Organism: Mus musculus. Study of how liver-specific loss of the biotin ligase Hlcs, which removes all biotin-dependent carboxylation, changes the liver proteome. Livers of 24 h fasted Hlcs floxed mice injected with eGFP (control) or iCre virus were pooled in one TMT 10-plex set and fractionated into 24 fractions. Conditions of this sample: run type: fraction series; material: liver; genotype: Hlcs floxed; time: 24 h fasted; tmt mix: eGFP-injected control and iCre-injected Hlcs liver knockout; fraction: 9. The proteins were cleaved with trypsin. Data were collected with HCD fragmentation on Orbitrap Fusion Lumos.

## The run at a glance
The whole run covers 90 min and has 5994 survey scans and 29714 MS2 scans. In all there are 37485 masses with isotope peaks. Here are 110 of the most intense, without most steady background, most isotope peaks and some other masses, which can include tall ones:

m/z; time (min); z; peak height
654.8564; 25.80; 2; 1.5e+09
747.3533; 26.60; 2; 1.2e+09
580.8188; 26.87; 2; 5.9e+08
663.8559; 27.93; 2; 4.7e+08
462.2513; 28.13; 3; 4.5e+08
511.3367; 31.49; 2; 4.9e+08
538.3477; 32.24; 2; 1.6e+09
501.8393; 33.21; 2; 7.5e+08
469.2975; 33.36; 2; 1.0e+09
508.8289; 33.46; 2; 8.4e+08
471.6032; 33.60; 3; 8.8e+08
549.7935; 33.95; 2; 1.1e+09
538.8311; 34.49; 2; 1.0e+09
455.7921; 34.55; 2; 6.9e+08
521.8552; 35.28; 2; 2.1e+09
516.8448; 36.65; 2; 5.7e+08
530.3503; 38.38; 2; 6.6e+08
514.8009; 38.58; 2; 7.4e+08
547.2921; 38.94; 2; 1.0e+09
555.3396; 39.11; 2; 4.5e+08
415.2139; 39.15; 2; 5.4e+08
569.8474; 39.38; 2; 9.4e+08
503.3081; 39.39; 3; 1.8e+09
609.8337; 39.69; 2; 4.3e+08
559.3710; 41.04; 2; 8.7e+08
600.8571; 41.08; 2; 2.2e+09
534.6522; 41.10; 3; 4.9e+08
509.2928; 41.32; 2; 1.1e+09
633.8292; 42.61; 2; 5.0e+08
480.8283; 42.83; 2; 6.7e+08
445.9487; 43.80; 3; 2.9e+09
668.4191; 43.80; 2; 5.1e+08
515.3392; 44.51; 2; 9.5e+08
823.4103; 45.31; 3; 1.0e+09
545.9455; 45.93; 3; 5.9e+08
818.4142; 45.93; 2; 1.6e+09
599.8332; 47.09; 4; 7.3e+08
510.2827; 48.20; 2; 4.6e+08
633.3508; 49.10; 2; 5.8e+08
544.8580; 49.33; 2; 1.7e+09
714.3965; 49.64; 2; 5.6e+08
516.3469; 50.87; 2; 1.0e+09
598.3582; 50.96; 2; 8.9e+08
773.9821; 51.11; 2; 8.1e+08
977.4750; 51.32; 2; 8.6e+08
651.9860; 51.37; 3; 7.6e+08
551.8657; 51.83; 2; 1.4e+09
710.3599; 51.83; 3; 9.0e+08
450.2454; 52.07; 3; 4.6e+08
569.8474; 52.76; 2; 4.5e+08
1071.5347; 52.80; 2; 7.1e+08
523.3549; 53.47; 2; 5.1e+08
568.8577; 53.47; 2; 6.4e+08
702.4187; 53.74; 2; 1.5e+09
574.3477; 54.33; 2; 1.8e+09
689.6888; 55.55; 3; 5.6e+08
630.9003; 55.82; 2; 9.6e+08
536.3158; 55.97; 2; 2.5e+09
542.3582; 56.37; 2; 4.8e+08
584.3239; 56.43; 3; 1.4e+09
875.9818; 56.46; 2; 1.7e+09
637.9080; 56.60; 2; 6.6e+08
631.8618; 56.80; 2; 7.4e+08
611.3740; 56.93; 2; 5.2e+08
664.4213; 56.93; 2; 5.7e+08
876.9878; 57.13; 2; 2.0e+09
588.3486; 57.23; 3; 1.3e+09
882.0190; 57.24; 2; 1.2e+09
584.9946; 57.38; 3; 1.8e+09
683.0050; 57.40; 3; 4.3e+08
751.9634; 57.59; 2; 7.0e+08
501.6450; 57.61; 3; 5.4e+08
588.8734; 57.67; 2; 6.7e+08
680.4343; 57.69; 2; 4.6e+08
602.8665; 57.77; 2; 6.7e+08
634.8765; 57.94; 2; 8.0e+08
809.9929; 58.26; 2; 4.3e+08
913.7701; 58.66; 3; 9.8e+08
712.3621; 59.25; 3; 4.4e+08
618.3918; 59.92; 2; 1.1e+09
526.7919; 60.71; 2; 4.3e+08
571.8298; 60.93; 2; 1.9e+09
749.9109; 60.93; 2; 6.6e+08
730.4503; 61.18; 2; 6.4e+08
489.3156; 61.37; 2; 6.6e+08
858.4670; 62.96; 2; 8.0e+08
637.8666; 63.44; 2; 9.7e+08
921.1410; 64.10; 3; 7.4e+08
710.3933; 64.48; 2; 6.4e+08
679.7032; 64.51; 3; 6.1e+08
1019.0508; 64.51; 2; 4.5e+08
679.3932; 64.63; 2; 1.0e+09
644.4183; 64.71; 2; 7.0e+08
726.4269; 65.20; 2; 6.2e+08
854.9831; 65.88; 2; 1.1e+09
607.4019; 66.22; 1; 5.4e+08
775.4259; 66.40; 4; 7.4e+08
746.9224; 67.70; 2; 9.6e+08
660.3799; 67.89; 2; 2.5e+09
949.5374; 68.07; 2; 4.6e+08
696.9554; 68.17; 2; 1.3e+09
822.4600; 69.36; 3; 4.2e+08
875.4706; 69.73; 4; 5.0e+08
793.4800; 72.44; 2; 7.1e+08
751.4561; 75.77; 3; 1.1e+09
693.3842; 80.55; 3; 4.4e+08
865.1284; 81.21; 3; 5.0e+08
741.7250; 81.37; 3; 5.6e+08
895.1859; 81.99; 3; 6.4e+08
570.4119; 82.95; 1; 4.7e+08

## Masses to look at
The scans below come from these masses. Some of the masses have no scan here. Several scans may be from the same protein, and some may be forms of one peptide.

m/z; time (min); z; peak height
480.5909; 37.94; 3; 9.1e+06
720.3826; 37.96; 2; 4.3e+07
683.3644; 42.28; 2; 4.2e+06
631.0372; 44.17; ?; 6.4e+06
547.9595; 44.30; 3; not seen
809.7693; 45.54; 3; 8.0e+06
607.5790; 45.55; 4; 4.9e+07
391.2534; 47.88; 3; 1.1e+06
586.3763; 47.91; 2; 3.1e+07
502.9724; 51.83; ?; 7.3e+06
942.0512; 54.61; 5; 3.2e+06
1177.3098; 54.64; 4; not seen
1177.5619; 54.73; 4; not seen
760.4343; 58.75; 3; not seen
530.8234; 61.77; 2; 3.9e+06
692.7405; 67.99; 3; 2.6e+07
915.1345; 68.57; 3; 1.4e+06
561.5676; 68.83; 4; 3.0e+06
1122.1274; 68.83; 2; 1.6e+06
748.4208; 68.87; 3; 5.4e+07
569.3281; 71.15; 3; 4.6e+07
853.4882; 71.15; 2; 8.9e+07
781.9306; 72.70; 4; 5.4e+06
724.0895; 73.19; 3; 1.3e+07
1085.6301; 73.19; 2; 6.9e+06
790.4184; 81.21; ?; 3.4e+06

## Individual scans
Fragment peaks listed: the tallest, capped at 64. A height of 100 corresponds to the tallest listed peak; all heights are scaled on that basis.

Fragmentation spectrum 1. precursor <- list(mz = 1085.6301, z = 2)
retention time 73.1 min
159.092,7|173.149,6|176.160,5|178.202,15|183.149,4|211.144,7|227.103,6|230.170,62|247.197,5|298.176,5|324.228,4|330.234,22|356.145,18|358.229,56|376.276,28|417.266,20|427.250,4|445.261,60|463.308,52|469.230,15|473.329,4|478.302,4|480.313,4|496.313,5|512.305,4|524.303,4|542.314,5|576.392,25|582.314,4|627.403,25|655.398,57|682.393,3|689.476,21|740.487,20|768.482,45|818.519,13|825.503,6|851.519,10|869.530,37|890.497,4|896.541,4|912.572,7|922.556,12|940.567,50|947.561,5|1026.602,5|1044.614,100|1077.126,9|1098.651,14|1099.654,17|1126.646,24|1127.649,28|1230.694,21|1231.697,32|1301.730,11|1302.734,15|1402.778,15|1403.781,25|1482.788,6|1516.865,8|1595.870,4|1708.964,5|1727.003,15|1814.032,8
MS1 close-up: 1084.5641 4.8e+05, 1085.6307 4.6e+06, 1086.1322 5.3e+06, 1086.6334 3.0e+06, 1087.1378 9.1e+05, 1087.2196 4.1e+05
Fragment assignments: y1 at 376.276; y2 at 463.308; y3 at 576.392; y4 at 689.476; y5 at 818.519; y6 at 947.561; y7 at 1044.614; y8 at 1230.694; y9 at 1301.730; y10 at 1402.778; b1 at 358.229; b2 at 445.261; b3 at 542.314; b4 at 655.398; b5 at 768.482; b6 at 869.530; b7 at 940.567; b8 at 1126.646; y7-H2O at 1026.602; y13-NH3 at 1708.964; b2-H2O at 427.250; b3-H2O at 524.303; b6-H2O at 851.519; b7-H2O at 922.556; a1 at 330.234; a2 at 417.266; a4 at 627.403; a5 at 740.487; a7 at 912.572; a8 at 1098.651; prec-NH3^2+ at 1077.126; int(PL-CO) at 183.149; int(PL) at 211.144; int(PE) at 227.103; int(SPL) at 298.176; int(PLI) at 324.228; int(PEE) at 356.145; int(PEEL) at 469.230; int(PLITA) at 496.313; int(PEELI) at 582.314; int(PLITAW) at 682.393; immonium W at 159.092; intact tag at 230.170; a8 isotope at 1099.654; b8 isotope at 1127.649; y9 isotope at 1302.734; y10 isotope at 1403.781
Possible peptides:
1. [TMT6plex]-QSPLITAWPEELISK[TMT6plex] (near certain)

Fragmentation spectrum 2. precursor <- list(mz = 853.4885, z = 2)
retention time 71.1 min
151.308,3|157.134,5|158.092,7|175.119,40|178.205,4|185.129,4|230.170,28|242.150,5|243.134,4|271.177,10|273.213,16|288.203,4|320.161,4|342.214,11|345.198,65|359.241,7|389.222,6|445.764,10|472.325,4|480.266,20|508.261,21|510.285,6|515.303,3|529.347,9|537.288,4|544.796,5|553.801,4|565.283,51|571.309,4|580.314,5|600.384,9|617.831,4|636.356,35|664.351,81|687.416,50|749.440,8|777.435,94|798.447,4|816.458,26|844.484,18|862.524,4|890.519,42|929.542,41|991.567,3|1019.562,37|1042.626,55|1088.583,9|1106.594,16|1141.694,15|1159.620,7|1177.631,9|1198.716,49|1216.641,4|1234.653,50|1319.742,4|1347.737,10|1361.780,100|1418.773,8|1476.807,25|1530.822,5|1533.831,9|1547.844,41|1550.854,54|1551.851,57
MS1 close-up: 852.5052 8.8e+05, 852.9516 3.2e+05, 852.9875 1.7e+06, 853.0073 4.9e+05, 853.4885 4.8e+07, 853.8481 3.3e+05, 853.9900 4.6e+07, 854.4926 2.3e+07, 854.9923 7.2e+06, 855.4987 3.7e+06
Fragment assignments: y1 at 175.119; y2 at 288.203; y3 at 359.241; y4 at 472.325; y5 at 529.347; y6 at 600.384; y7 at 687.416; y8 at 816.458; y9 at 929.542; y10 at 1042.626; y11 at 1141.694; y12 at 1198.716; y13 at 1361.780; b1 at 345.198; b2 at 508.261; b3 at 565.283; b4 at 664.351; b5 at 777.435; b6 at 890.519; b7 at 1019.562; b8 at 1106.594; b9 at 1177.631; b10 at 1234.653; b11 at 1347.737; b12 at 1418.773; y1-NH3 at 158.092; y2-NH3 at 271.177; y3-NH3 at 342.214; y8-H2O at 798.447; b8-H2O at 1088.583; b9-H2O at 1159.620; b10-H2O at 1216.641; a2 at 480.266; a3 at 537.288; a4 at 636.356; a5 at 749.440; a6 at 862.524; a7 at 991.567; a11 at 1319.742; prec-H2O^2+ at 844.484; int(IA-CO) at 157.134; int(IA) at 185.129; int(AGI) at 242.150; int(LE) at 243.134; int(YGV) at 320.161; intact tag at 230.170
Possible peptides:
1. [TMT6plex]-DYGVLLESAGIALR (near certain)

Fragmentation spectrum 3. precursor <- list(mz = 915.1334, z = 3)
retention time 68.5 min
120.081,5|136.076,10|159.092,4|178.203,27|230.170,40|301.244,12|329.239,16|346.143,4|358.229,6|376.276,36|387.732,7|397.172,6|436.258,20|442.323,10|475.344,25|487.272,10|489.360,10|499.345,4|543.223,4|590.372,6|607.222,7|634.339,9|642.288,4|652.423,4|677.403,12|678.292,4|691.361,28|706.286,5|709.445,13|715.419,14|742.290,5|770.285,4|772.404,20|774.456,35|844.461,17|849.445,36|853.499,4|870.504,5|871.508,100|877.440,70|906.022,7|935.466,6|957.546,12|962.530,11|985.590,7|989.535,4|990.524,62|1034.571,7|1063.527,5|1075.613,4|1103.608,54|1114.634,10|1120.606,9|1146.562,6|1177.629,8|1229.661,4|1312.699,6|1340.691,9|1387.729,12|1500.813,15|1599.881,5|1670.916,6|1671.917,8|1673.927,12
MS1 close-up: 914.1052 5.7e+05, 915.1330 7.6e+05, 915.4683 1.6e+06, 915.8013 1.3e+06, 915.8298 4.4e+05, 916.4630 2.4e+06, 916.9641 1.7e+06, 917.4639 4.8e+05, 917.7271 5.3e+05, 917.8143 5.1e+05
Fragment assignments: y1 at 376.276; y2 at 475.344; y3 at 590.372; y4 at 677.403; y5 at 774.456; y5^2+ at 387.732; y6 at 871.508; y6^2+ at 436.258; y7 at 1034.571; b1 at 358.229; b2 at 487.272; b3 at 634.339; b4 at 691.361; b5 at 877.440; b6 at 990.524; b7 at 1103.608; y6-H2O at 853.499; a5 at 849.445; a6 at 962.530; a7 at 1075.613; int(PTM[Oxidation]) at 346.143; int(PPSD) at 397.172; int(PTM[Oxidation]M[Oxidation]N) at 607.222; int(PTM[Oxidation]M[Oxidation]NY) at 770.285; immonium F at 120.081; immonium Y at 136.076; immonium W at 159.092; intact tag at 230.170
Possible peptides:
1. [TMT6plex]-QEFGWILPTM[Oxidation]M[Oxidation]NYPPSDVK[TMT6plex] (near certain)

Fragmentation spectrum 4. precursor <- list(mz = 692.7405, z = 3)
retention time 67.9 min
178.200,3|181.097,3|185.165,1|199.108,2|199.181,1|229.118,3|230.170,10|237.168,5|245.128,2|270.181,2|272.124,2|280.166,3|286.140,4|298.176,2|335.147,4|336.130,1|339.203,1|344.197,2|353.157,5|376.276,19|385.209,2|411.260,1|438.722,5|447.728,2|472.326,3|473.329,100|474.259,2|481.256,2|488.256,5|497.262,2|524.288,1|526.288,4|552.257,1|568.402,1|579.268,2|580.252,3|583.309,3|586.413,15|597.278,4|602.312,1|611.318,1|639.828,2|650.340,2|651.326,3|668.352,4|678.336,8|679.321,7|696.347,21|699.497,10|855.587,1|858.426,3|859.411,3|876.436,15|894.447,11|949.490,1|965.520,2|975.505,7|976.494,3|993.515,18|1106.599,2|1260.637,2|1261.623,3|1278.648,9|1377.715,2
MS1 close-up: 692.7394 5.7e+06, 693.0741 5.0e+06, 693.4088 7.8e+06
Fragment assignments: y1 at 376.276; y2 at 473.329; y2^2+ at 237.168; y3 at 586.413; y4 at 699.497; y6 at 855.587; b3 at 353.157; b5 at 597.278; b6 at 696.347; b8 at 894.447; b8^2+ at 447.728; b9 at 993.515; b9^2+ at 497.262; b10 at 1106.599; b11^2+ at 611.318; b12 at 1278.648; b12^2+ at 639.828; b13 at 1377.715; y3-H2O at 568.402; b3-H2O at 335.147; b3-NH3 at 336.130; b5-H2O at 579.268; b5-NH3 at 580.252; b6-H2O at 678.336; b6-NH3 at 679.321; b8-H2O at 876.436; b8-H2O^2+ at 438.722; b9-H2O at 975.505; b9-NH3 at 976.494; b9-H2O^2+ at 488.256; b11-H2O^2+ at 602.312; b12-H2O at 1260.637; b12-NH3 at 1261.623; a6 at 668.352; a9 at 965.520; int(PT-H2O) at 181.097; int(PT) at 199.108; int(LD) at 229.118; int(PF) at 245.128; int(GVL) at 270.181; int(DGV) at 272.124; int(VPT-H2O) at 280.166; int(LDG) at 286.140; int(VPT) at 298.176; int(PFV) at 344.197; int(VLDG) at 385.209; int(PTVL) at 411.260; int(HPFV) at 481.256; int(PTVLD) at 526.288; int(PTVLDG) at 583.309; intact tag at 230.170
Possible peptides:
1. QSHPFVPTVLDGVLLPK[TMT6plex] (near certain)

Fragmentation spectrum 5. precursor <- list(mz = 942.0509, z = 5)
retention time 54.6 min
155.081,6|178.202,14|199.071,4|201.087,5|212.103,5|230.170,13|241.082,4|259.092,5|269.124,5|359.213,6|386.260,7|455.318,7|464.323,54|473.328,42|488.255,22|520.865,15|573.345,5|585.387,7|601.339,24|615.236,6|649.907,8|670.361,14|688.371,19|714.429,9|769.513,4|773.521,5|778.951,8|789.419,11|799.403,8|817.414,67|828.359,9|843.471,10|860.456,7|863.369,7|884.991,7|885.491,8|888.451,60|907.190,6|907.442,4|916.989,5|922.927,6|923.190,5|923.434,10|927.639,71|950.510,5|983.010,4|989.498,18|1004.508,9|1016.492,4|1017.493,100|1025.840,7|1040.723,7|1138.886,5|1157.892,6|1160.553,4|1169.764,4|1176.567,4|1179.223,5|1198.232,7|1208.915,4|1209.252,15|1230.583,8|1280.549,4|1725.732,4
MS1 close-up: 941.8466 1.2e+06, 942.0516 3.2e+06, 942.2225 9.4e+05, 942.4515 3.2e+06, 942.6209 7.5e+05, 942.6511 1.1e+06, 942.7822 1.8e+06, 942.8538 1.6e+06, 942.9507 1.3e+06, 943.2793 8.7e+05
Fragment assignments: y2 at 473.328; y4 at 927.639; y4^2+ at 464.323; y5 at 1040.723; y5^2+ at 520.865; y6 at 1169.764; y6^2+ at 585.387; y7^2+ at 649.907; y8^2+ at 714.429; y9^2+ at 778.951; y10^2+ at 843.471; y11^2+ at 916.989; b1 at 359.213; b2 at 488.255; b3 at 601.339; b4 at 688.371; b5 at 817.414; b6 at 888.451; b7 at 1017.493; b17^2+ at 922.927; y2-H2O at 455.318; y11-CH4SO^2+ at 884.991; b4-H2O at 670.361; b5-H2O at 799.403; a3 at 573.345; a5 at 789.419; a6 at 860.456; a7 at 989.498; int(PG) at 155.081; int(EA) at 201.087; int(PGG) at 212.103; int(EE-H2O) at 241.082; int(EE) at 259.092; int(PGGG) at 269.124; intact tag at 230.170; y11-CH4SO^2+ isotope at 885.491; b17^2+ isotope at 923.434
Possible peptides:
1. [TMT6plex]-EEISEAEPGGGSSGDGRPPEESTQEMM[Oxidation]EEEEEIPK[TMT6plex]PK[TMT6plex] selected as M+1 (likely)
2. [TMT6plex]-EEISEAEPGGGSSGDGRPPEESTQEM[Oxidation]MEEEEEIPK[TMT6plex]PK[TMT6plex] selected as M+1 (long shot)
Too few site-determining ions to place the modification firmly.

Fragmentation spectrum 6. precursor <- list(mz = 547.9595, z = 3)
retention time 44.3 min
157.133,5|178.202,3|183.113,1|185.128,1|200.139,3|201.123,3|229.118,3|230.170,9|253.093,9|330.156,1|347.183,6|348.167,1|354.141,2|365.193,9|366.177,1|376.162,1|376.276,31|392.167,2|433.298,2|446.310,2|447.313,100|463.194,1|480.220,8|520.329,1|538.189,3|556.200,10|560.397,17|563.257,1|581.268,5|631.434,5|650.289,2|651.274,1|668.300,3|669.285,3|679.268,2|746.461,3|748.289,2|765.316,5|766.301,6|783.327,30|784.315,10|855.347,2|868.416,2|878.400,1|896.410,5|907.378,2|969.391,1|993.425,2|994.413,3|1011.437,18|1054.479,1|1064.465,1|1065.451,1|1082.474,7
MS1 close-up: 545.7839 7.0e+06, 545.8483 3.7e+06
Fragment assignments: y1 at 376.276; y2 at 447.313; y3 at 560.397; y4 at 631.434; y5 at 746.461; b3 at 365.193; b4 at 480.220; b5 at 581.268; b6 at 668.300; b7 at 783.327; b7^2+ at 392.167; b8 at 896.410; b9 at 1011.437; b10 at 1082.474; b3-H2O at 347.183; b3-NH3 at 348.167; b4-NH3 at 463.194; b5-H2O at 563.257; b6-H2O at 650.289; b6-NH3 at 651.274; b7-H2O at 765.316; b7-NH3 at 766.301; b8-H2O at 878.400; b9-H2O at 993.425; b9-NH3 at 994.413; b10-H2O at 1064.465; b10-NH3 at 1065.451; a2 at 200.139; a8 at 868.416; a10 at 1054.479; int(AI-CO) at 157.133; int(AI) at 185.128; int(DL-CO) at 201.123; int(DL) at 229.118; int(HD) at 253.093; int(HDT) at 354.141; int(IHD) at 366.177; intact tag at 230.170
Possible peptides:
1. NIHDTSDLDAIAK[TMT6plex] (near certain)

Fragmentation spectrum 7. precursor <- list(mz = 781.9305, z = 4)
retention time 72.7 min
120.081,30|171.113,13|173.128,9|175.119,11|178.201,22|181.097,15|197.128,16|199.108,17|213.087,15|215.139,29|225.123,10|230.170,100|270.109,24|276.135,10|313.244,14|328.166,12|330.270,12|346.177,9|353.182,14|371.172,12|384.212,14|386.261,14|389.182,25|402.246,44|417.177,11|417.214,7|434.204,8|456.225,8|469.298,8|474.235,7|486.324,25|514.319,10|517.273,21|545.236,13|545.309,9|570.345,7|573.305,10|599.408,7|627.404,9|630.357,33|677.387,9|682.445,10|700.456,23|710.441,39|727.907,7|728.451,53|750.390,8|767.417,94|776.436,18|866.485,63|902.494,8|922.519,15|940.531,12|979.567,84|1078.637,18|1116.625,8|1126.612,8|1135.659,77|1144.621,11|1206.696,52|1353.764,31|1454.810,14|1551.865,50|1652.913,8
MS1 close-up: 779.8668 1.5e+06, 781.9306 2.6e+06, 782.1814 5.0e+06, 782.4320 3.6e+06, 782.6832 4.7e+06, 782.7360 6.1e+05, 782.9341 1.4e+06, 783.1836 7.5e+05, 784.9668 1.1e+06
Fragment assignments: y1 at 175.119; y3 at 402.246; y4 at 517.273; y5 at 630.357; y6 at 767.417; y6^2+ at 384.212; y7 at 866.485; y8 at 979.567; y9 at 1078.637; y10 at 1135.659; y11 at 1206.696; y12 at 1353.764; y12^2+ at 677.387; y13 at 1454.810; y13^2+ at 727.907; y14 at 1551.865; y14^2+ at 776.436; y15 at 1652.913; b4 at 728.451; b6 at 940.531; b8 at 1144.621; y6-NH3 at 750.390; b2-H2O at 225.123; b3-H2O at 353.182; b4-H2O at 710.441; b6-H2O at 922.519; b8-H2O at 1126.612; a2 at 215.139; a4 at 700.456; a8 at 1116.625; int(TP-CO) at 171.113; int(TP-H2O) at 181.097; int(TP) at 199.108; int(PD) at 213.087; int(PDG) at 270.109; int(FQ) at 276.135; int(PTF-H2O) at 328.166; int(PTF) at 346.177; int(PDGF) at 417.177; int(PTFA) at 417.214; int(PTFAG) at 474.235; int(QK[TMT6plex]) at 486.324; int(PDGFQ) at 545.236; int(K[TMT6plex]PD) at 570.345; int(PTFAGV) at 573.305; int(LQK[TMT6plex]) at 599.408; immonium F at 120.081; intact tag at 230.170
Possible peptides:
1. ELQK[TMT6plex]PDGFQSLTPTFAGVLVHIDNLR (near certain)

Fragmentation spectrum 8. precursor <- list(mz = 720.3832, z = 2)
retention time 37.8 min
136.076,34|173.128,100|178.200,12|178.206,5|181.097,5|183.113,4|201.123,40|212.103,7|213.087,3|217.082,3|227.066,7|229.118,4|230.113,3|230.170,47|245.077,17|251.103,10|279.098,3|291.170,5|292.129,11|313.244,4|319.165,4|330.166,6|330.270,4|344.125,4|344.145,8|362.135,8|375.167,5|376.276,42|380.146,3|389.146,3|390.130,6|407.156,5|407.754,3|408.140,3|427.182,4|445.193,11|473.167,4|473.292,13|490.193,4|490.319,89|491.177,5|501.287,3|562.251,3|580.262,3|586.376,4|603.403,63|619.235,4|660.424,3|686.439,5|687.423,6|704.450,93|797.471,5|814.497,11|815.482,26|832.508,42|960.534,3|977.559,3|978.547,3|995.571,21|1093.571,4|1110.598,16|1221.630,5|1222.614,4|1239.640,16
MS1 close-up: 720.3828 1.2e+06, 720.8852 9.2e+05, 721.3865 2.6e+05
Fragment assignments: y1 at 376.276; y2 at 490.319; y3 at 603.403; y4 at 704.450; y5 at 832.508; y6 at 995.571; y7 at 1110.598; y8 at 1239.640; b2 at 201.123; b3 at 330.166; b4 at 445.193; y2-NH3 at 473.292; y3-NH3 at 586.376; y4-H2O at 686.439; y4-NH3 at 687.423; y5-H2O at 814.497; y5-NH3 at 815.482; y5-H2O^2+ at 407.754; y6-H2O at 977.559; y6-NH3 at 978.547; y7-NH3 at 1093.571; y8-H2O at 1221.630; y8-NH3 at 1222.614; b2-H2O at 183.113; b4-H2O at 427.182; a2 at 173.128; int(QT-H2O) at 212.103; int(ED-CO) at 217.082; int(ED-H2O) at 227.066; int(VE) at 229.118; int(QT) at 230.113; int(ED) at 245.077; int(DY-CO) at 251.103; int(DY) at 279.098; int(YQ) at 292.129; int(VED) at 344.145; int(EDY-H2O) at 390.130; int(DYQ) at 407.156; int(EDY) at 408.140; immonium Y at 136.076; intact tag at 230.170
Possible peptides:
1. TVEDYQTLNK[TMT6plex] (near certain)

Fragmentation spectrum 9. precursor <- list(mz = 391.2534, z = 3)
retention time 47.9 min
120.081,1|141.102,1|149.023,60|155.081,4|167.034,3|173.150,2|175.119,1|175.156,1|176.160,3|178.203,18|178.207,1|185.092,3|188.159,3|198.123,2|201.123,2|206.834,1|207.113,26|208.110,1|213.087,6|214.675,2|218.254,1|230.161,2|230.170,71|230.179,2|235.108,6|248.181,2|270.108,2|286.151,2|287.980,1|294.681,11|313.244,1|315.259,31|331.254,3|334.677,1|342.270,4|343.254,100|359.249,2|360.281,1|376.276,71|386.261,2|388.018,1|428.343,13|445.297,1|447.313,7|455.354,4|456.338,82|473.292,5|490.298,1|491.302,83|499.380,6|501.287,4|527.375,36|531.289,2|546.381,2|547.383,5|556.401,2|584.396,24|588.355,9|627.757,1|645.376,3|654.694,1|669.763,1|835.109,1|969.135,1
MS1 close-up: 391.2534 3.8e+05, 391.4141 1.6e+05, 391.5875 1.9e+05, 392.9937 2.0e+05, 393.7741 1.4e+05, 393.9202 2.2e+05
Fragment assignments: y1 at 376.276; y2 at 491.302; y3 at 588.355; y3^2+ at 294.681; y4 at 645.376; b1 at 343.254; b2 at 456.338; b3 at 527.375; b4 at 584.396; y1-NH3 at 359.249; y2-H2O at 473.292; a1 at 315.259; a2 at 428.343; a3 at 499.380; a4 at 556.401; int(GP) at 155.081; int(PD-CO) at 185.092; int(PD) at 213.087; int(GPD) at 270.108; intact tag at 230.170
Possible peptides:
1. [TMT6plex]-LIAGPDK[TMT6plex] (very likely)

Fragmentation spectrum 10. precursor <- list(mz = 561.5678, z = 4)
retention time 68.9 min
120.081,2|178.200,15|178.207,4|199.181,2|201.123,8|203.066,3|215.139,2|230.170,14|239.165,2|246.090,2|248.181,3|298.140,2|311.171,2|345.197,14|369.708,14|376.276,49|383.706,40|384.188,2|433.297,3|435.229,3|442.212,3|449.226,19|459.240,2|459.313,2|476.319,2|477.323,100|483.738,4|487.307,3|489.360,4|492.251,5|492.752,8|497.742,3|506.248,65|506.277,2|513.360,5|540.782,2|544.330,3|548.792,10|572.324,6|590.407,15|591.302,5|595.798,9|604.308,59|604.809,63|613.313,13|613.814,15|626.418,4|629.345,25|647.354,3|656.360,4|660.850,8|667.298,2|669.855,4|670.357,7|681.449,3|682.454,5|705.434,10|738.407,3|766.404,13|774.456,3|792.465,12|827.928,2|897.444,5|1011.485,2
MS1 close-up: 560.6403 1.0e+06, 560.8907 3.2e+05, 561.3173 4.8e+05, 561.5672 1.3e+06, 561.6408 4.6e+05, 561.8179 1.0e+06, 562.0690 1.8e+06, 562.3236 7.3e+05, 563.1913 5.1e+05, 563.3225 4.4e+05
Fragment assignments: y1 at 376.276; y2 at 477.323; y2^2+ at 239.165; y3 at 590.407; y4 at 705.434; y5 at 792.465; b1 at 345.197; b3 at 459.240; b4 at 572.324; b5 at 629.345; b6 at 766.404; b6^2+ at 383.706; b7 at 897.444; b7^2+ at 449.226; b8 at 1011.485; b8^2+ at 506.248; b10^2+ at 613.313; b11^2+ at 669.855; y2-H2O at 459.313; y5-H2O at 774.456; b3-NH3 at 442.212; b10-H2O^2+ at 604.308; b11-H2O^2+ at 660.850; a4 at 544.330; a6 at 738.407; int(LS) at 201.123; int(SD) at 203.066; int(IT) at 215.139; int(MN) at 246.090; intact tag at 230.170; b10-H2O^2+ isotope at 604.809; b10^2+ isotope at 613.814
Possible peptides:
1. [TMT6plex]-N[Deamidated]GGLGHMNITLLSDITK[TMT6plex] (near certain)

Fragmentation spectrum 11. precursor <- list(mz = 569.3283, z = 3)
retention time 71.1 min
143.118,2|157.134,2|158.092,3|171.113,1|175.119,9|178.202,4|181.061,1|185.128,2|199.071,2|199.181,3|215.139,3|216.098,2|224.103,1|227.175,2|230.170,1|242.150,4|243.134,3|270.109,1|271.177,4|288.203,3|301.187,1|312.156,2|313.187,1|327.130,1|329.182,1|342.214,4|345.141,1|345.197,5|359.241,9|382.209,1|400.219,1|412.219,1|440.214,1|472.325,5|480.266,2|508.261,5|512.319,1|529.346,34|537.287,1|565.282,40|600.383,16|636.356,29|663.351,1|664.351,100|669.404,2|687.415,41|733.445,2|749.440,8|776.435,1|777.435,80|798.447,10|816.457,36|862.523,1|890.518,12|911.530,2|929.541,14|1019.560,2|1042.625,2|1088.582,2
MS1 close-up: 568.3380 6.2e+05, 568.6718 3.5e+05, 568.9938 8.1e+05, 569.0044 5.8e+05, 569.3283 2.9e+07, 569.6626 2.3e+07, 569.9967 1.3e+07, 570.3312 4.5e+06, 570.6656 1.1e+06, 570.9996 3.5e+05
The same neutral mass as scan 2, at another charge and at about the same time. Shared peaks include that scan's y3, y4, y5, y6, y7, y8, y9 and y10.
Fragment assignments: y1 at 175.119; y2 at 288.203; y3 at 359.241; y4 at 472.325; y5 at 529.346; y6 at 600.383; y7 at 687.415; y8 at 816.457; y9 at 929.541; y10 at 1042.625; b1 at 345.197; b2 at 508.261; b3 at 565.282; b4 at 664.351; b5 at 777.435; b6 at 890.518; b7 at 1019.560; y1-NH3 at 158.092; y2-NH3 at 271.177; y3-NH3 at 342.214; y5-NH3 at 512.319; y7-H2O at 669.404; y8-H2O at 798.447; y8-NH3^2+ at 400.219; y9-H2O at 911.530; b8-H2O at 1088.582; a2 at 480.266; a3 at 537.287; a4 at 636.356; a5 at 749.440; a6 at 862.523; int(GI-CO) at 143.118; int(IA-CO) at 157.134; int(GI) at 171.113; int(IA) at 185.128; int(LL-CO) at 199.181; int(LE-CO) at 215.139; int(SAG) at 216.098; int(LL) at 227.175; int(AGI) at 242.150; int(LE) at 243.134; int(AGIA) at 313.187; int(SAGI) at 329.182; int(ESAG) at 345.141; intact tag at 230.170
Possible peptides:
1. [TMT6plex]-DYGVLLESAGIALR (near certain)

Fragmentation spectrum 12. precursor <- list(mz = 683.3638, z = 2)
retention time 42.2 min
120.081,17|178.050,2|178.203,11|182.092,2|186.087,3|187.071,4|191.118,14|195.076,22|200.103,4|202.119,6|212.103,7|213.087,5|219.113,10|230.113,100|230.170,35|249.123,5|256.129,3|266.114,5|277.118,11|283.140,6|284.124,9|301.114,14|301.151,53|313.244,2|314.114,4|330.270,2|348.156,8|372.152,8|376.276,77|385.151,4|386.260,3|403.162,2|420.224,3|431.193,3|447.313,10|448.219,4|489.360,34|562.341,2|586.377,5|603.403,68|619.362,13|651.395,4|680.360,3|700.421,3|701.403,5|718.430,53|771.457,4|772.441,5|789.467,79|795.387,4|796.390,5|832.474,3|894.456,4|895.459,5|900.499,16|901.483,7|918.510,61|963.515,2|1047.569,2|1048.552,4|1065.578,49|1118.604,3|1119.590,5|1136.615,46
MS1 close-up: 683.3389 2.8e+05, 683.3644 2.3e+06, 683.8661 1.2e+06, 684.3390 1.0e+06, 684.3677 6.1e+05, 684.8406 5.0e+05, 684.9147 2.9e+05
Fragment assignments: y1 at 376.276; y2 at 489.360; y3 at 603.403; y4 at 718.430; y5 at 789.467; y6 at 918.510; y7 at 1065.578; y8 at 1136.615; b2 at 230.113; b3 at 301.151; b4 at 448.219; y3-NH3 at 586.377; y4-H2O at 700.421; y4-NH3 at 701.403; y5-H2O at 771.457; y5-NH3 at 772.441; y6-H2O at 900.499; y6-NH3 at 901.483; y7-H2O at 1047.569; y7-NH3 at 1048.552; y8-H2O at 1118.604; y8-NH3 at 1119.590; b2-H2O at 212.103; b2-NH3 at 213.087; b3-H2O at 283.140; b3-NH3 at 284.124; b4-NH3 at 431.193; a2 at 202.119; a4 at 420.224; int(AD) at 187.071; int(AF-CO) at 191.118; int(QA) at 200.103; int(AF) at 219.113; int(FE-CO) at 249.123; int(FE) at 277.118; int(ADN) at 301.114; int(AFE) at 348.156; immonium F at 120.081; intact tag at 230.170
Possible peptides:
1. TQAFEADNLK[TMT6plex] (near certain)

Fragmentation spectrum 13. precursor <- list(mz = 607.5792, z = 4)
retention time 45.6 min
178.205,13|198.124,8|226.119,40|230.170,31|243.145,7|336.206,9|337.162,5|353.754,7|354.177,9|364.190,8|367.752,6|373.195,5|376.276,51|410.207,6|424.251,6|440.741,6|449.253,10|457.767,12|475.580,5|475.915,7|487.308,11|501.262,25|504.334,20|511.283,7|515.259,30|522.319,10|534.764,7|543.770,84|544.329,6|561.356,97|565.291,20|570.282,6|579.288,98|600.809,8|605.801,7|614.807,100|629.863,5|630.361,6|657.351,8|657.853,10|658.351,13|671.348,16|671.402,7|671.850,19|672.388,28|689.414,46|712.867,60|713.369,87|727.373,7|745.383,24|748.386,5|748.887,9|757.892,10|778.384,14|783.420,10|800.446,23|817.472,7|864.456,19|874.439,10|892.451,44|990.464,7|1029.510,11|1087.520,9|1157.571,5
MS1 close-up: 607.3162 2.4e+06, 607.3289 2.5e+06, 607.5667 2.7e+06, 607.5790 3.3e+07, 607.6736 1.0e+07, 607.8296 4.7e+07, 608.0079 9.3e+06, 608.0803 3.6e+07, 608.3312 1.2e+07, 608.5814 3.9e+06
Fragment assignments: y1 at 376.276; y2 at 504.334; y3 at 561.356; y4 at 689.414; y5 at 817.472; y6^2+ at 457.767; b2 at 424.251; b3 at 511.283; b4 at 658.351; b5 at 745.383; b5^2+ at 373.195; b6 at 892.451; b7 at 1029.510; b7^2+ at 515.259; b8^2+ at 543.770; b9 at 1157.571; b9^2+ at 579.288; b10^2+ at 614.807; b10^3+ at 410.207; b11^2+ at 671.348; y2-NH3 at 487.308; y3-NH3 at 544.329; y4-H2O at 671.402; y4-NH3 at 672.388; y5-NH3 at 800.446; y6-NH3^2+ at 449.253; b5-H2O at 727.373; b5-H2O^2+ at 364.190; b6-H2O at 874.439; b8-H2O^2+ at 534.764; b9-H2O^2+ at 570.282; b10-H2O^2+ at 605.801; b12-H2O^2+ at 712.867; b13-H2O^2+ at 748.386; a6 at 864.456; int(PQ-CO) at 198.124; int(PQ) at 226.119; int(HGAA) at 337.162; int(PQQ) at 354.177; intact tag at 230.170; b11^2+ isotope at 671.850; b12-H2O^2+ isotope at 713.369
Possible peptides:
1. [TMT6plex]-GHSFSFHGAALTAPQQGQK[TMT6plex] (near certain)

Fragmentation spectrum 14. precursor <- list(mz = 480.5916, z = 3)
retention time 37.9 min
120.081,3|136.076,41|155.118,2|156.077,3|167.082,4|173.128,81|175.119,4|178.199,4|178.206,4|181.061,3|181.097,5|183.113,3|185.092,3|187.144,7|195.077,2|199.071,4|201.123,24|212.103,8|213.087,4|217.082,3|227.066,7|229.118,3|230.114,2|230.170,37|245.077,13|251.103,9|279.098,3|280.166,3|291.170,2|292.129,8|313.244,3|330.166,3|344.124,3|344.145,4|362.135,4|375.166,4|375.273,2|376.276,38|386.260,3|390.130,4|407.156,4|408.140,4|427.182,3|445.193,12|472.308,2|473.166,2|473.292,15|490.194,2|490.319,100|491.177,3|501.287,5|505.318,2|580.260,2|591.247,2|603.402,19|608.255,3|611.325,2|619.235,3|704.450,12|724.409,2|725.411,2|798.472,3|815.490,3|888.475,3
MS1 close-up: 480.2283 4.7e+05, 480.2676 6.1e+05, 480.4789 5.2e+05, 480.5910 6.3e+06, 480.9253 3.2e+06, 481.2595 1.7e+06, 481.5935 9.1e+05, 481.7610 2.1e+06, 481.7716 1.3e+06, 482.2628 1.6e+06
The same neutral mass as scan 8, in a different charge state and at about the same time. Shared peaks include that scan's b2, b3, b4, y1, y2, y3 and y4.
Fragment assignments: y1 at 376.276; y2 at 490.319; y3 at 603.402; y4 at 704.450; b2 at 201.123; b3 at 330.166; b4 at 445.193; b5 at 608.255; y2-H2O at 472.308; y2-NH3 at 473.292; y5-NH3 at 815.490; y8-H2O^2+ at 611.325; b2-H2O at 183.113; b4-H2O at 427.182; a2 at 173.128; a5 at 580.260; int(QT-H2O) at 212.103; int(ED-CO) at 217.082; int(ED-H2O) at 227.066; int(VE) at 229.118; int(QT) at 230.114; int(ED) at 245.077; int(DY-CO) at 251.103; int(DY) at 279.098; int(YQ) at 292.129; int(VED) at 344.145; int(EDY-H2O) at 390.130; int(DYQ) at 407.156; int(EDY) at 408.140; immonium Y at 136.076; intact tag at 230.170
Possible peptides:
1. TVEDYQTLNK[TMT6plex] (near certain)

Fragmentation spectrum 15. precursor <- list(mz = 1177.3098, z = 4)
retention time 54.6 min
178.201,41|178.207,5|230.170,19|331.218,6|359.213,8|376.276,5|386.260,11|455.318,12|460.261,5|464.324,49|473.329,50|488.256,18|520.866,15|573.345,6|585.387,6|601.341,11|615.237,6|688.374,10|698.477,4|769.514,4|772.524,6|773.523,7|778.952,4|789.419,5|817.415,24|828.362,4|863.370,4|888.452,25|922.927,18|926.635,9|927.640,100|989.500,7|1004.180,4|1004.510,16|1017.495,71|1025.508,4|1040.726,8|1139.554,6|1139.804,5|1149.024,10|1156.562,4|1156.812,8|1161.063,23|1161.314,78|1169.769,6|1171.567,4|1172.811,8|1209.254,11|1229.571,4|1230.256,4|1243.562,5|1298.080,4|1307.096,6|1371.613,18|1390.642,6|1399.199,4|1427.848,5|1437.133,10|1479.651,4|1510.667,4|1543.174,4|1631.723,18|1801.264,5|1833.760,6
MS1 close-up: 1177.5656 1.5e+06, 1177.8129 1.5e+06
Fragment assignments: y1 at 376.276; y2 at 473.329; y4 at 927.640; y4^2+ at 464.324; y5 at 1040.726; y5^2+ at 520.866; y6 at 1169.769; y6^2+ at 585.387; y8 at 1427.848; y9^2+ at 778.952; y22^3+ at 1025.508; y30^3+ at 1230.256; b1 at 359.213; b2 at 488.256; b3 at 601.341; b4 at 688.374; b5 at 817.415; b6 at 888.452; b7 at 1017.495; b9 at 1171.567; b15 at 1631.723; b17^2+ at 922.927; b21^2+ at 1149.024; b24^2+ at 1307.096; b25^2+ at 1371.613; b26^2+ at 1437.133; y2-H2O at 455.318; b24-H2O^2+ at 1298.080; a1 at 331.218; a2 at 460.261; a3 at 573.345; a5 at 789.419; a7 at 989.500; prec-CH4SO^4+ at 1161.063; prec-NH3^4+ at 1172.811; intact tag at 230.170; prec-CH4SO^4+ isotope at 1161.314
Possible peptides:
1. [TMT6plex]-EEISEAEPGGGSSGDGRPPEESTQEMM[Oxidation]EEEEEIPK[TMT6plex]PK[TMT6plex] selected as M+1 (likely)
2. [TMT6plex]-EEISEAEPGGGSSGDGRPPEESTQEM[Oxidation]MEEEEEIPK[TMT6plex]PK[TMT6plex] selected as M+1 (long shot)
Too few site-determining ions to place the modification firmly.

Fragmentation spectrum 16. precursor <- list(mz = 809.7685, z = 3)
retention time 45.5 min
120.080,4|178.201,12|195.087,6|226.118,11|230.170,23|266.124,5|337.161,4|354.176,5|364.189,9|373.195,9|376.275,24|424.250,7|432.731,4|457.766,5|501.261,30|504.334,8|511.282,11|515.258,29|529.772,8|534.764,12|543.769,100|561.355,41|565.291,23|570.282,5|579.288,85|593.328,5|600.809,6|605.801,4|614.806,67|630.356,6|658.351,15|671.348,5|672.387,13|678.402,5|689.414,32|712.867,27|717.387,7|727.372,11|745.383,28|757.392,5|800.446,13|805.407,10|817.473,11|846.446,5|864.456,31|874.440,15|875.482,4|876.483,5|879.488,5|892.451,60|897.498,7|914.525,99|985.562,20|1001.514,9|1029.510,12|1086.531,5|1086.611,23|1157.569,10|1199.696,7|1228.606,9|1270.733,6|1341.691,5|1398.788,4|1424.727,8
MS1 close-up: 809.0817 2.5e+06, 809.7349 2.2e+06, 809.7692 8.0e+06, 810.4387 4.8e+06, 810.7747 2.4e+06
The same neutral mass as scan 13, at another charge and at about the same time. The peaks in common include that scan's b10^2+, b11^2+, y1, y2, y3, y4, y5 and y6^2+.
Fragment assignments: y1 at 376.275; y2 at 504.334; y3 at 561.355; y4 at 689.414; y5 at 817.473; y6 at 914.525; y6^2+ at 457.766; y7 at 985.562; y8 at 1086.611; y9 at 1199.696; y10 at 1270.733; y12 at 1398.788; b2 at 424.250; b3 at 511.282; b4 at 658.351; b5 at 745.383; b5^2+ at 373.195; b6 at 892.451; b7 at 1029.510; b7^2+ at 515.258; b8 at 1086.531; b8^2+ at 543.769; b9 at 1157.569; b9^2+ at 579.288; b10 at 1228.606; b10^2+ at 614.806; b11 at 1341.691; b11^2+ at 671.348; b13^2+ at 757.392; y4-NH3 at 672.387; y5-NH3 at 800.446; y6-NH3 at 897.498; b5-H2O at 727.372; b5-H2O^2+ at 364.189; b6-H2O at 874.440; b8-H2O^2+ at 534.764; b9-H2O^2+ at 570.282; b10-H2O^2+ at 605.801; b12-H2O at 1424.727; b12-H2O^2+ at 712.867; a4 at 630.356; a5 at 717.387; a6 at 864.456; a7 at 1001.514; int(HG) at 195.087; int(PQ) at 226.118; int(HGA) at 266.124; int(HGAA) at 337.161; int(PQQ) at 354.176; immonium F at 120.080; intact tag at 230.170
Possible peptides:
1. [TMT6plex]-GHSFSFHGAALTAPQQGQK[TMT6plex] (near certain)

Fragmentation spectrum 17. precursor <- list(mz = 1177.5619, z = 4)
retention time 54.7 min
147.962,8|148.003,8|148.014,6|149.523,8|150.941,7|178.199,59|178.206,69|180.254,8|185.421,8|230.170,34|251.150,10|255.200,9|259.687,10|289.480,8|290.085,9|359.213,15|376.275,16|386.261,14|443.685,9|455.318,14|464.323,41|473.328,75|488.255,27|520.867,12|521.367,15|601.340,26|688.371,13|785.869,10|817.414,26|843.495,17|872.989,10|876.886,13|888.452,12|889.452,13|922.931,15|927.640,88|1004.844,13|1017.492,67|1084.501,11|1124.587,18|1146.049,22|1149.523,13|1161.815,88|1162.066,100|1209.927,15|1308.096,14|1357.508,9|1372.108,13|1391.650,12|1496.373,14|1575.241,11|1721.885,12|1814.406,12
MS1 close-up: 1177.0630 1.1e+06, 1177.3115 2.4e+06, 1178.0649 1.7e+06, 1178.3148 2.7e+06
Fragment assignments: y1 at 376.275; y2 at 473.328; y4 at 927.640; y4^2+ at 464.323; y5^2+ at 520.867; b1 at 359.213; b2 at 488.255; b3 at 601.340; b4 at 688.371; b5 at 817.414; b6 at 888.452; b7 at 1017.492; b17^2+ at 922.931; b20^2+ at 1084.501; y2-H2O at 455.318; intact tag at 230.170; y5^2+ isotope at 521.367; b6 isotope at 889.452
Possible peptides:
1. [TMT6plex]-EEISEAEPGGGSSGDGRPPEESTQEMM[Oxidation]EEEEEIPK[TMT6plex]PK[TMT6plex] selected as M+2 (toss-up)
2. [TMT6plex]-EEISEAEPGGGSSGDGRPPEESTQEM[Oxidation]MEEEEEIPK[TMT6plex]PK[TMT6plex] selected as M+2 (toss-up)
Too few site-determining ions to place the modification firmly.

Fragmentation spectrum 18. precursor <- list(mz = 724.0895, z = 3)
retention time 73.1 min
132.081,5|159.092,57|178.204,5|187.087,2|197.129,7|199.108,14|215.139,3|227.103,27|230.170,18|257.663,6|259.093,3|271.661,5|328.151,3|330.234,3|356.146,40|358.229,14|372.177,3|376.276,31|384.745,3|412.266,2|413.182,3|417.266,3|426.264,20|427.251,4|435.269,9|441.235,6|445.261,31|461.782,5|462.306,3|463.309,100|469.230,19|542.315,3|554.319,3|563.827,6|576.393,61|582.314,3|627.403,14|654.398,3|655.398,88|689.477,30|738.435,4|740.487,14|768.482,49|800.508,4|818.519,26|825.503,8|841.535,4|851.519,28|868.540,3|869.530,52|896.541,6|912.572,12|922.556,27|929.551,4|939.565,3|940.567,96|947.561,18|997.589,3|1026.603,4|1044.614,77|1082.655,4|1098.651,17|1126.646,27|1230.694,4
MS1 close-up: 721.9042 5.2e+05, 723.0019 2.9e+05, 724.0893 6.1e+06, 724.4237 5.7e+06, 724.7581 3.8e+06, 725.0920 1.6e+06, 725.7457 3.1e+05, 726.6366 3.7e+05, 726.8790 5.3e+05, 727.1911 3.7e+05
The same neutral mass as scan 1, in a different charge state and at about the same time. The peaks in common include scan 1's y1, y2, y3, y4, y5, y6, y7 and y8.
Fragment assignments: y1 at 376.276; y2 at 463.309; y3 at 576.393; y4 at 689.477; y5 at 818.519; y6 at 947.561; y7 at 1044.614; y8 at 1230.694; b1 at 358.229; b2 at 445.261; b3 at 542.315; b4 at 655.398; b5 at 768.482; b6 at 869.530; b7 at 940.567; b8 at 1126.646; y5-H2O at 800.508; y6-H2O at 929.551; y7-H2O at 1026.603; b2-H2O at 427.251; b6-H2O at 851.519; b7-H2O at 922.556; a1 at 330.234; a2 at 417.266; a4 at 627.403; a5 at 740.487; a6 at 841.535; a7 at 912.572; a8 at 1098.651; int(IT-H2O) at 197.129; int(PE-CO) at 199.108; int(IT) at 215.139; int(PE) at 227.103; int(EE) at 259.093; int(PEE) at 356.146; int(EEL) at 372.177; int(WPE) at 413.182; int(PEEL) at 469.230; int(PEELI) at 582.314; immonium W at 159.092; intact tag at 230.170
Possible peptides:
1. [TMT6plex]-QSPLITAWPEELISK[TMT6plex] (near certain)

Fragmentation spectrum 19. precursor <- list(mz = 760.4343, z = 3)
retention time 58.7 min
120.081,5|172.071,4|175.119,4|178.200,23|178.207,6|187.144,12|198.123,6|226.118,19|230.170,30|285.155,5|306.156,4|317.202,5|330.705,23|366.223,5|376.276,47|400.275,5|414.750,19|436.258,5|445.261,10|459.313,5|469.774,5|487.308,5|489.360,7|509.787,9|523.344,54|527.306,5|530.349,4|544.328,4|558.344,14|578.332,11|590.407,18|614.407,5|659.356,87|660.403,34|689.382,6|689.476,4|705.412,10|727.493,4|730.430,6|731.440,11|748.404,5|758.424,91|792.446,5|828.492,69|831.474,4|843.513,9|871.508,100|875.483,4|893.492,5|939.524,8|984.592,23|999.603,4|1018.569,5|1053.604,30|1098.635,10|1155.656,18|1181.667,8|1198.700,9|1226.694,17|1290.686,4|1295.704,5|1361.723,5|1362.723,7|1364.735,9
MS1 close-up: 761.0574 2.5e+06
Fragment assignments: y1 at 376.276; y2 at 523.344; y3 at 660.403; y3^2+ at 330.705; y4 at 731.440; y4^2+ at 366.223; y5 at 828.492; y5^2+ at 414.750; y7 at 1053.604; y7^2+ at 527.306; y9 at 1181.667; y10 at 1295.704; b2 at 400.275; b3 at 487.308; b4 at 544.328; b5 at 659.356; b6 at 758.424; b7 at 871.508; b8 at 984.592; b9 at 1098.635; b10 at 1155.656; b11 at 1226.694; y6-NH3 at 939.524; a3 at 459.313; a6 at 730.430; a7 at 843.513; a11 at 1198.700; int(NG) at 172.071; int(PQ-CO) at 198.123; int(PQ) at 226.118; int(ING) at 285.155; int(PAH) at 306.156; immonium F at 120.081; intact tag at 230.170
Possible peptides:
1. [TMT6plex]-GLSGDVLINGAPQPAHFK[TMT6plex] (near certain)

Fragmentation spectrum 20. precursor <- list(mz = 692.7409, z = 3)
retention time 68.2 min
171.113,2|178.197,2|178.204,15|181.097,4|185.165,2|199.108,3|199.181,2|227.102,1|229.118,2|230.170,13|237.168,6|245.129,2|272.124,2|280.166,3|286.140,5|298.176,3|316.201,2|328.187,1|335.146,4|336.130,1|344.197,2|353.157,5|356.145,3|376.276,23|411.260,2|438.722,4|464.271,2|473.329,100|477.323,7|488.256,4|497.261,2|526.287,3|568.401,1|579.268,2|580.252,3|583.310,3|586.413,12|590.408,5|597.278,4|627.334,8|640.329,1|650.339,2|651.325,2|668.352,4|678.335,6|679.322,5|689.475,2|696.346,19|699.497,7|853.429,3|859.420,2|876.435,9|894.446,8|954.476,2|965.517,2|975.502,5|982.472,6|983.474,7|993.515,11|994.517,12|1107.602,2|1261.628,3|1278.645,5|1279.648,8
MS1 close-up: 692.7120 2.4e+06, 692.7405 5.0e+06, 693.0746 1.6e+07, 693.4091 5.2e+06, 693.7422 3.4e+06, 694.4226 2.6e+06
The same precursor as scan 4 and at about the same time. Shared peaks include that scan's b9, b9^2+, b12, y1, y2, y2^2+, y3 and y4.
Fragment assignments: y1 at 376.276; y2 at 473.329; y2^2+ at 237.168; y3 at 586.413; y4 at 699.497; b3 at 353.157; b5 at 597.278; b6 at 696.346; b8 at 894.446; b9 at 993.515; b9^2+ at 497.261; b12 at 1278.645; y3-H2O at 568.401; b3-H2O at 335.146; b3-NH3 at 336.130; b5-H2O at 579.268; b5-NH3 at 580.252; b6-H2O at 678.335; b6-NH3 at 679.322; b8-H2O at 876.435; b8-H2O^2+ at 438.722; b9-H2O at 975.502; b9-H2O^2+ at 488.256; b12-NH3 at 1261.628; a6 at 668.352; a9 at 965.517; int(PT-CO) at 171.113; int(PT-H2O) at 181.097; int(PT) at 199.108; int(LD) at 229.118; int(PF) at 245.129; int(DGV) at 272.124; int(VPT-H2O) at 280.166; int(LDG) at 286.140; int(VPT) at 298.176; int(VLD) at 328.187; int(PFV) at 344.197; int(PTVL) at 411.260; int(PTVLD) at 526.287; int(PTVLDG) at 583.310; intact tag at 230.170; b9 isotope at 994.517
Possible peptides:
1. QSHPFVPTVLDGVLLPK[TMT6plex] (near certain)

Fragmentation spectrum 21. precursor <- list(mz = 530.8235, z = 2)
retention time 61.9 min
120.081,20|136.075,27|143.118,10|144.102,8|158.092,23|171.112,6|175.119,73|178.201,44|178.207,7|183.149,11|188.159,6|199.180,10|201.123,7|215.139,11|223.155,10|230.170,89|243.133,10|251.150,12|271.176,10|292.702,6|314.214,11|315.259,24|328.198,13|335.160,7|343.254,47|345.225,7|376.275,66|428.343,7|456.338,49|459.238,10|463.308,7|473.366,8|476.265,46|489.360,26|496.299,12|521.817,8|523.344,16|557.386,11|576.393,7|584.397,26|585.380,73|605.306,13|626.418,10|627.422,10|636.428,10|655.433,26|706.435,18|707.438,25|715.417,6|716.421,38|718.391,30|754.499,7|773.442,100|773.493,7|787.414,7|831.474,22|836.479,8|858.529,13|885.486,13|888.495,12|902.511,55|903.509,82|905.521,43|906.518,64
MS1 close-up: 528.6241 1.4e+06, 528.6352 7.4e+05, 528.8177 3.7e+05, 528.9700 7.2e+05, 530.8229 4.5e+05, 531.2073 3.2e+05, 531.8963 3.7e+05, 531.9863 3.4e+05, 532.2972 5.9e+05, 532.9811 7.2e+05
Fragment assignments: y1 at 175.119; y3 at 345.225; y4 at 476.265; y5 at 605.306; y6 at 718.391; b1 at 343.254; b2 at 456.338; b3 at 585.380; b4 at 716.421; b5 at 773.442; y1-NH3 at 158.092; y2-NH3 at 271.176; y3-NH3 at 328.198; y4-NH3 at 459.238; a1 at 315.259; a2 at 428.343; a3 at 557.386; prec-H2O^2+ at 521.817; intact tag at 230.170
Possible peptides:
1. [TMT6plex]-LLEMGLR (near certain)

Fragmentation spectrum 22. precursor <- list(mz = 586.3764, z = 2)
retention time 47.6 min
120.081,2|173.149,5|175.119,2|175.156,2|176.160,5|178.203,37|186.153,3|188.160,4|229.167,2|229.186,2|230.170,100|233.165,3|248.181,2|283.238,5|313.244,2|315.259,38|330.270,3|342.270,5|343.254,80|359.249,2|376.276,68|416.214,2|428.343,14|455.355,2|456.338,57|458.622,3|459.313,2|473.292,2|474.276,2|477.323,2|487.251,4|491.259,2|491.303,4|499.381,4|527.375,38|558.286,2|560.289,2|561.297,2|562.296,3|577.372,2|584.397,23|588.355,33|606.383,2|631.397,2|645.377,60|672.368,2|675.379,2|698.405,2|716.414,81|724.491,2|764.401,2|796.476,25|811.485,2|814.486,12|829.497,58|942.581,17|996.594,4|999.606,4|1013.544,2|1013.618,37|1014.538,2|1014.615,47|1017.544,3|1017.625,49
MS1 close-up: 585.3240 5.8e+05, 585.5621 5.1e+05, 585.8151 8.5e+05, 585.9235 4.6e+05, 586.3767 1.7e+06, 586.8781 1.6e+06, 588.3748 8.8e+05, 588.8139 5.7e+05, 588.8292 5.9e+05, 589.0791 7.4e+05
The same neutral mass as scan 9, in a different charge state and at about the same time. The peaks in common include scan 9's b1, b2, b3, b4, y1, y2, y3 and y4.
Fragment assignments: y1 at 376.276; y2 at 491.303; y3 at 588.355; y4 at 645.377; y5 at 716.414; y6 at 829.497; b1 at 343.254; b2 at 456.338; b3 at 527.375; b4 at 584.397; b6 at 796.476; y1-NH3 at 359.249; y2-H2O at 473.292; y2-NH3 at 474.276; y5-H2O at 698.405; y6-H2O at 811.485; a1 at 315.259; a2 at 428.343; a3 at 499.381; prec-H2O^2+ at 577.372; intact tag at 230.170
Possible peptides:
1. [TMT6plex]-LIAGPDK[TMT6plex] (very likely)

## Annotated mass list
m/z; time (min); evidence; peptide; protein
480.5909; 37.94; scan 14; TVEDYQTLNK[TMT6plex]; H6pd
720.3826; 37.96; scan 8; TVEDYQTLNK[TMT6plex]; H6pd
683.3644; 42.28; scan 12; TQAFEADNLK[TMT6plex]; Rock1
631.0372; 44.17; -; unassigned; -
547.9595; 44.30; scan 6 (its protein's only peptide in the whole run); NIHDTSDLDAIAK[TMT6plex]; FAM120A (rests on one peptide)
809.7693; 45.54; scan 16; [TMT6plex]-GHSFSFHGAALTAPQQGQK[TMT6plex]; H6pd
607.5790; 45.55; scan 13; [TMT6plex]-GHSFSFHGAALTAPQQGQK[TMT6plex]; H6pd
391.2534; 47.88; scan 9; [TMT6plex]-LIAGPDK[TMT6plex]; Naprt (or a close relative)
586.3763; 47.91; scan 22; [TMT6plex]-LIAGPDK[TMT6plex]; Naprt (or a close relative)
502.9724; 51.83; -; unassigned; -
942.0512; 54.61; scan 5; [TMT6plex]-EEISEAEPGGGSSGDGRPPEESTQEMM[Oxidation]EEEEEIPK[TMT6plex]PK[TMT6plex] selected as M+1 (site uncertain); Gspt1
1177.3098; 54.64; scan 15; [TMT6plex]-EEISEAEPGGGSSGDGRPPEESTQEMM[Oxidation]EEEEEIPK[TMT6plex]PK[TMT6plex] selected as M+1 (site uncertain); Gspt1
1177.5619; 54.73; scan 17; [TMT6plex]-EEISEAEPGGGSSGDGRPPEESTQEMM[Oxidation]EEEEEIPK[TMT6plex]PK[TMT6plex] selected as M+2 (site uncertain); Gspt1
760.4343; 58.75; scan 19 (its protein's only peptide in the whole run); [TMT6plex]-GLSGDVLINGAPQPAHFK[TMT6plex]; Abcg2 (rests on one peptide)
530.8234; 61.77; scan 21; [TMT6plex]-LLEMGLR; Naprt
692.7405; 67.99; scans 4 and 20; QSHPFVPTVLDGVLLPK[TMT6plex]; Ces1e
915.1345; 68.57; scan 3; [TMT6plex]-QEFGWILPTM[Oxidation]M[Oxidation]NYPPSDVK[TMT6plex]; Ces1e
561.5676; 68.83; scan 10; [TMT6plex]-N[Deamidated]GGLGHMNITLLSDITK[TMT6plex]; Prdx3
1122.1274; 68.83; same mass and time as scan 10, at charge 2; [TMT6plex]-N[Deamidated]GGLGHMNITLLSDITK[TMT6plex]; Prdx3
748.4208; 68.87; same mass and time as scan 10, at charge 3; [TMT6plex]-N[Deamidated]GGLGHMNITLLSDITK[TMT6plex]; Prdx3
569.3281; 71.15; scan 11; [TMT6plex]-DYGVLLESAGIALR; Prdx3
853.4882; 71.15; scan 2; [TMT6plex]-DYGVLLESAGIALR; Prdx3
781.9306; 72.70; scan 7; ELQK[TMT6plex]PDGFQSLTPTFAGVLVHIDNLR; H6pd
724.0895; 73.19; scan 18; [TMT6plex]-QSPLITAWPEELISK[TMT6plex]; H6pd
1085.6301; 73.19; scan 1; [TMT6plex]-QSPLITAWPEELISK[TMT6plex]; H6pd
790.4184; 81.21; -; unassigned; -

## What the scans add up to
- Scans 1, 7, 8, 13, 14, 16 and 18: 4 peptides of GDH/6PGL endoplasmic bifunctional protein (H6pd, Q8CFX1). These scans cover residues 54-72, 110-119, 320-345 and 550-564 of its 789 residues.
- Scans 2, 10 and 11: 2 peptides of Thioredoxin-dependent peroxide reductase, mitochondrial (Prdx3, P20108). These scans cover residues 151-167 and 172-185 of its 257 residues.
- Scans 3, 4 and 20: 2 peptides of Carboxylesterase 1E (Ces1e, Q64176). These scans cover residues 314-330 and 353-371 of its 562 residues.
- Scans 9, 21 and 22: 2 peptides of Nicotinate phosphoribosyltransferase (Naprt, Q8CC86). These scans cover residues 157-163 and 165-171 of its 538 residues. 1 of the peptides could also come from a close relative.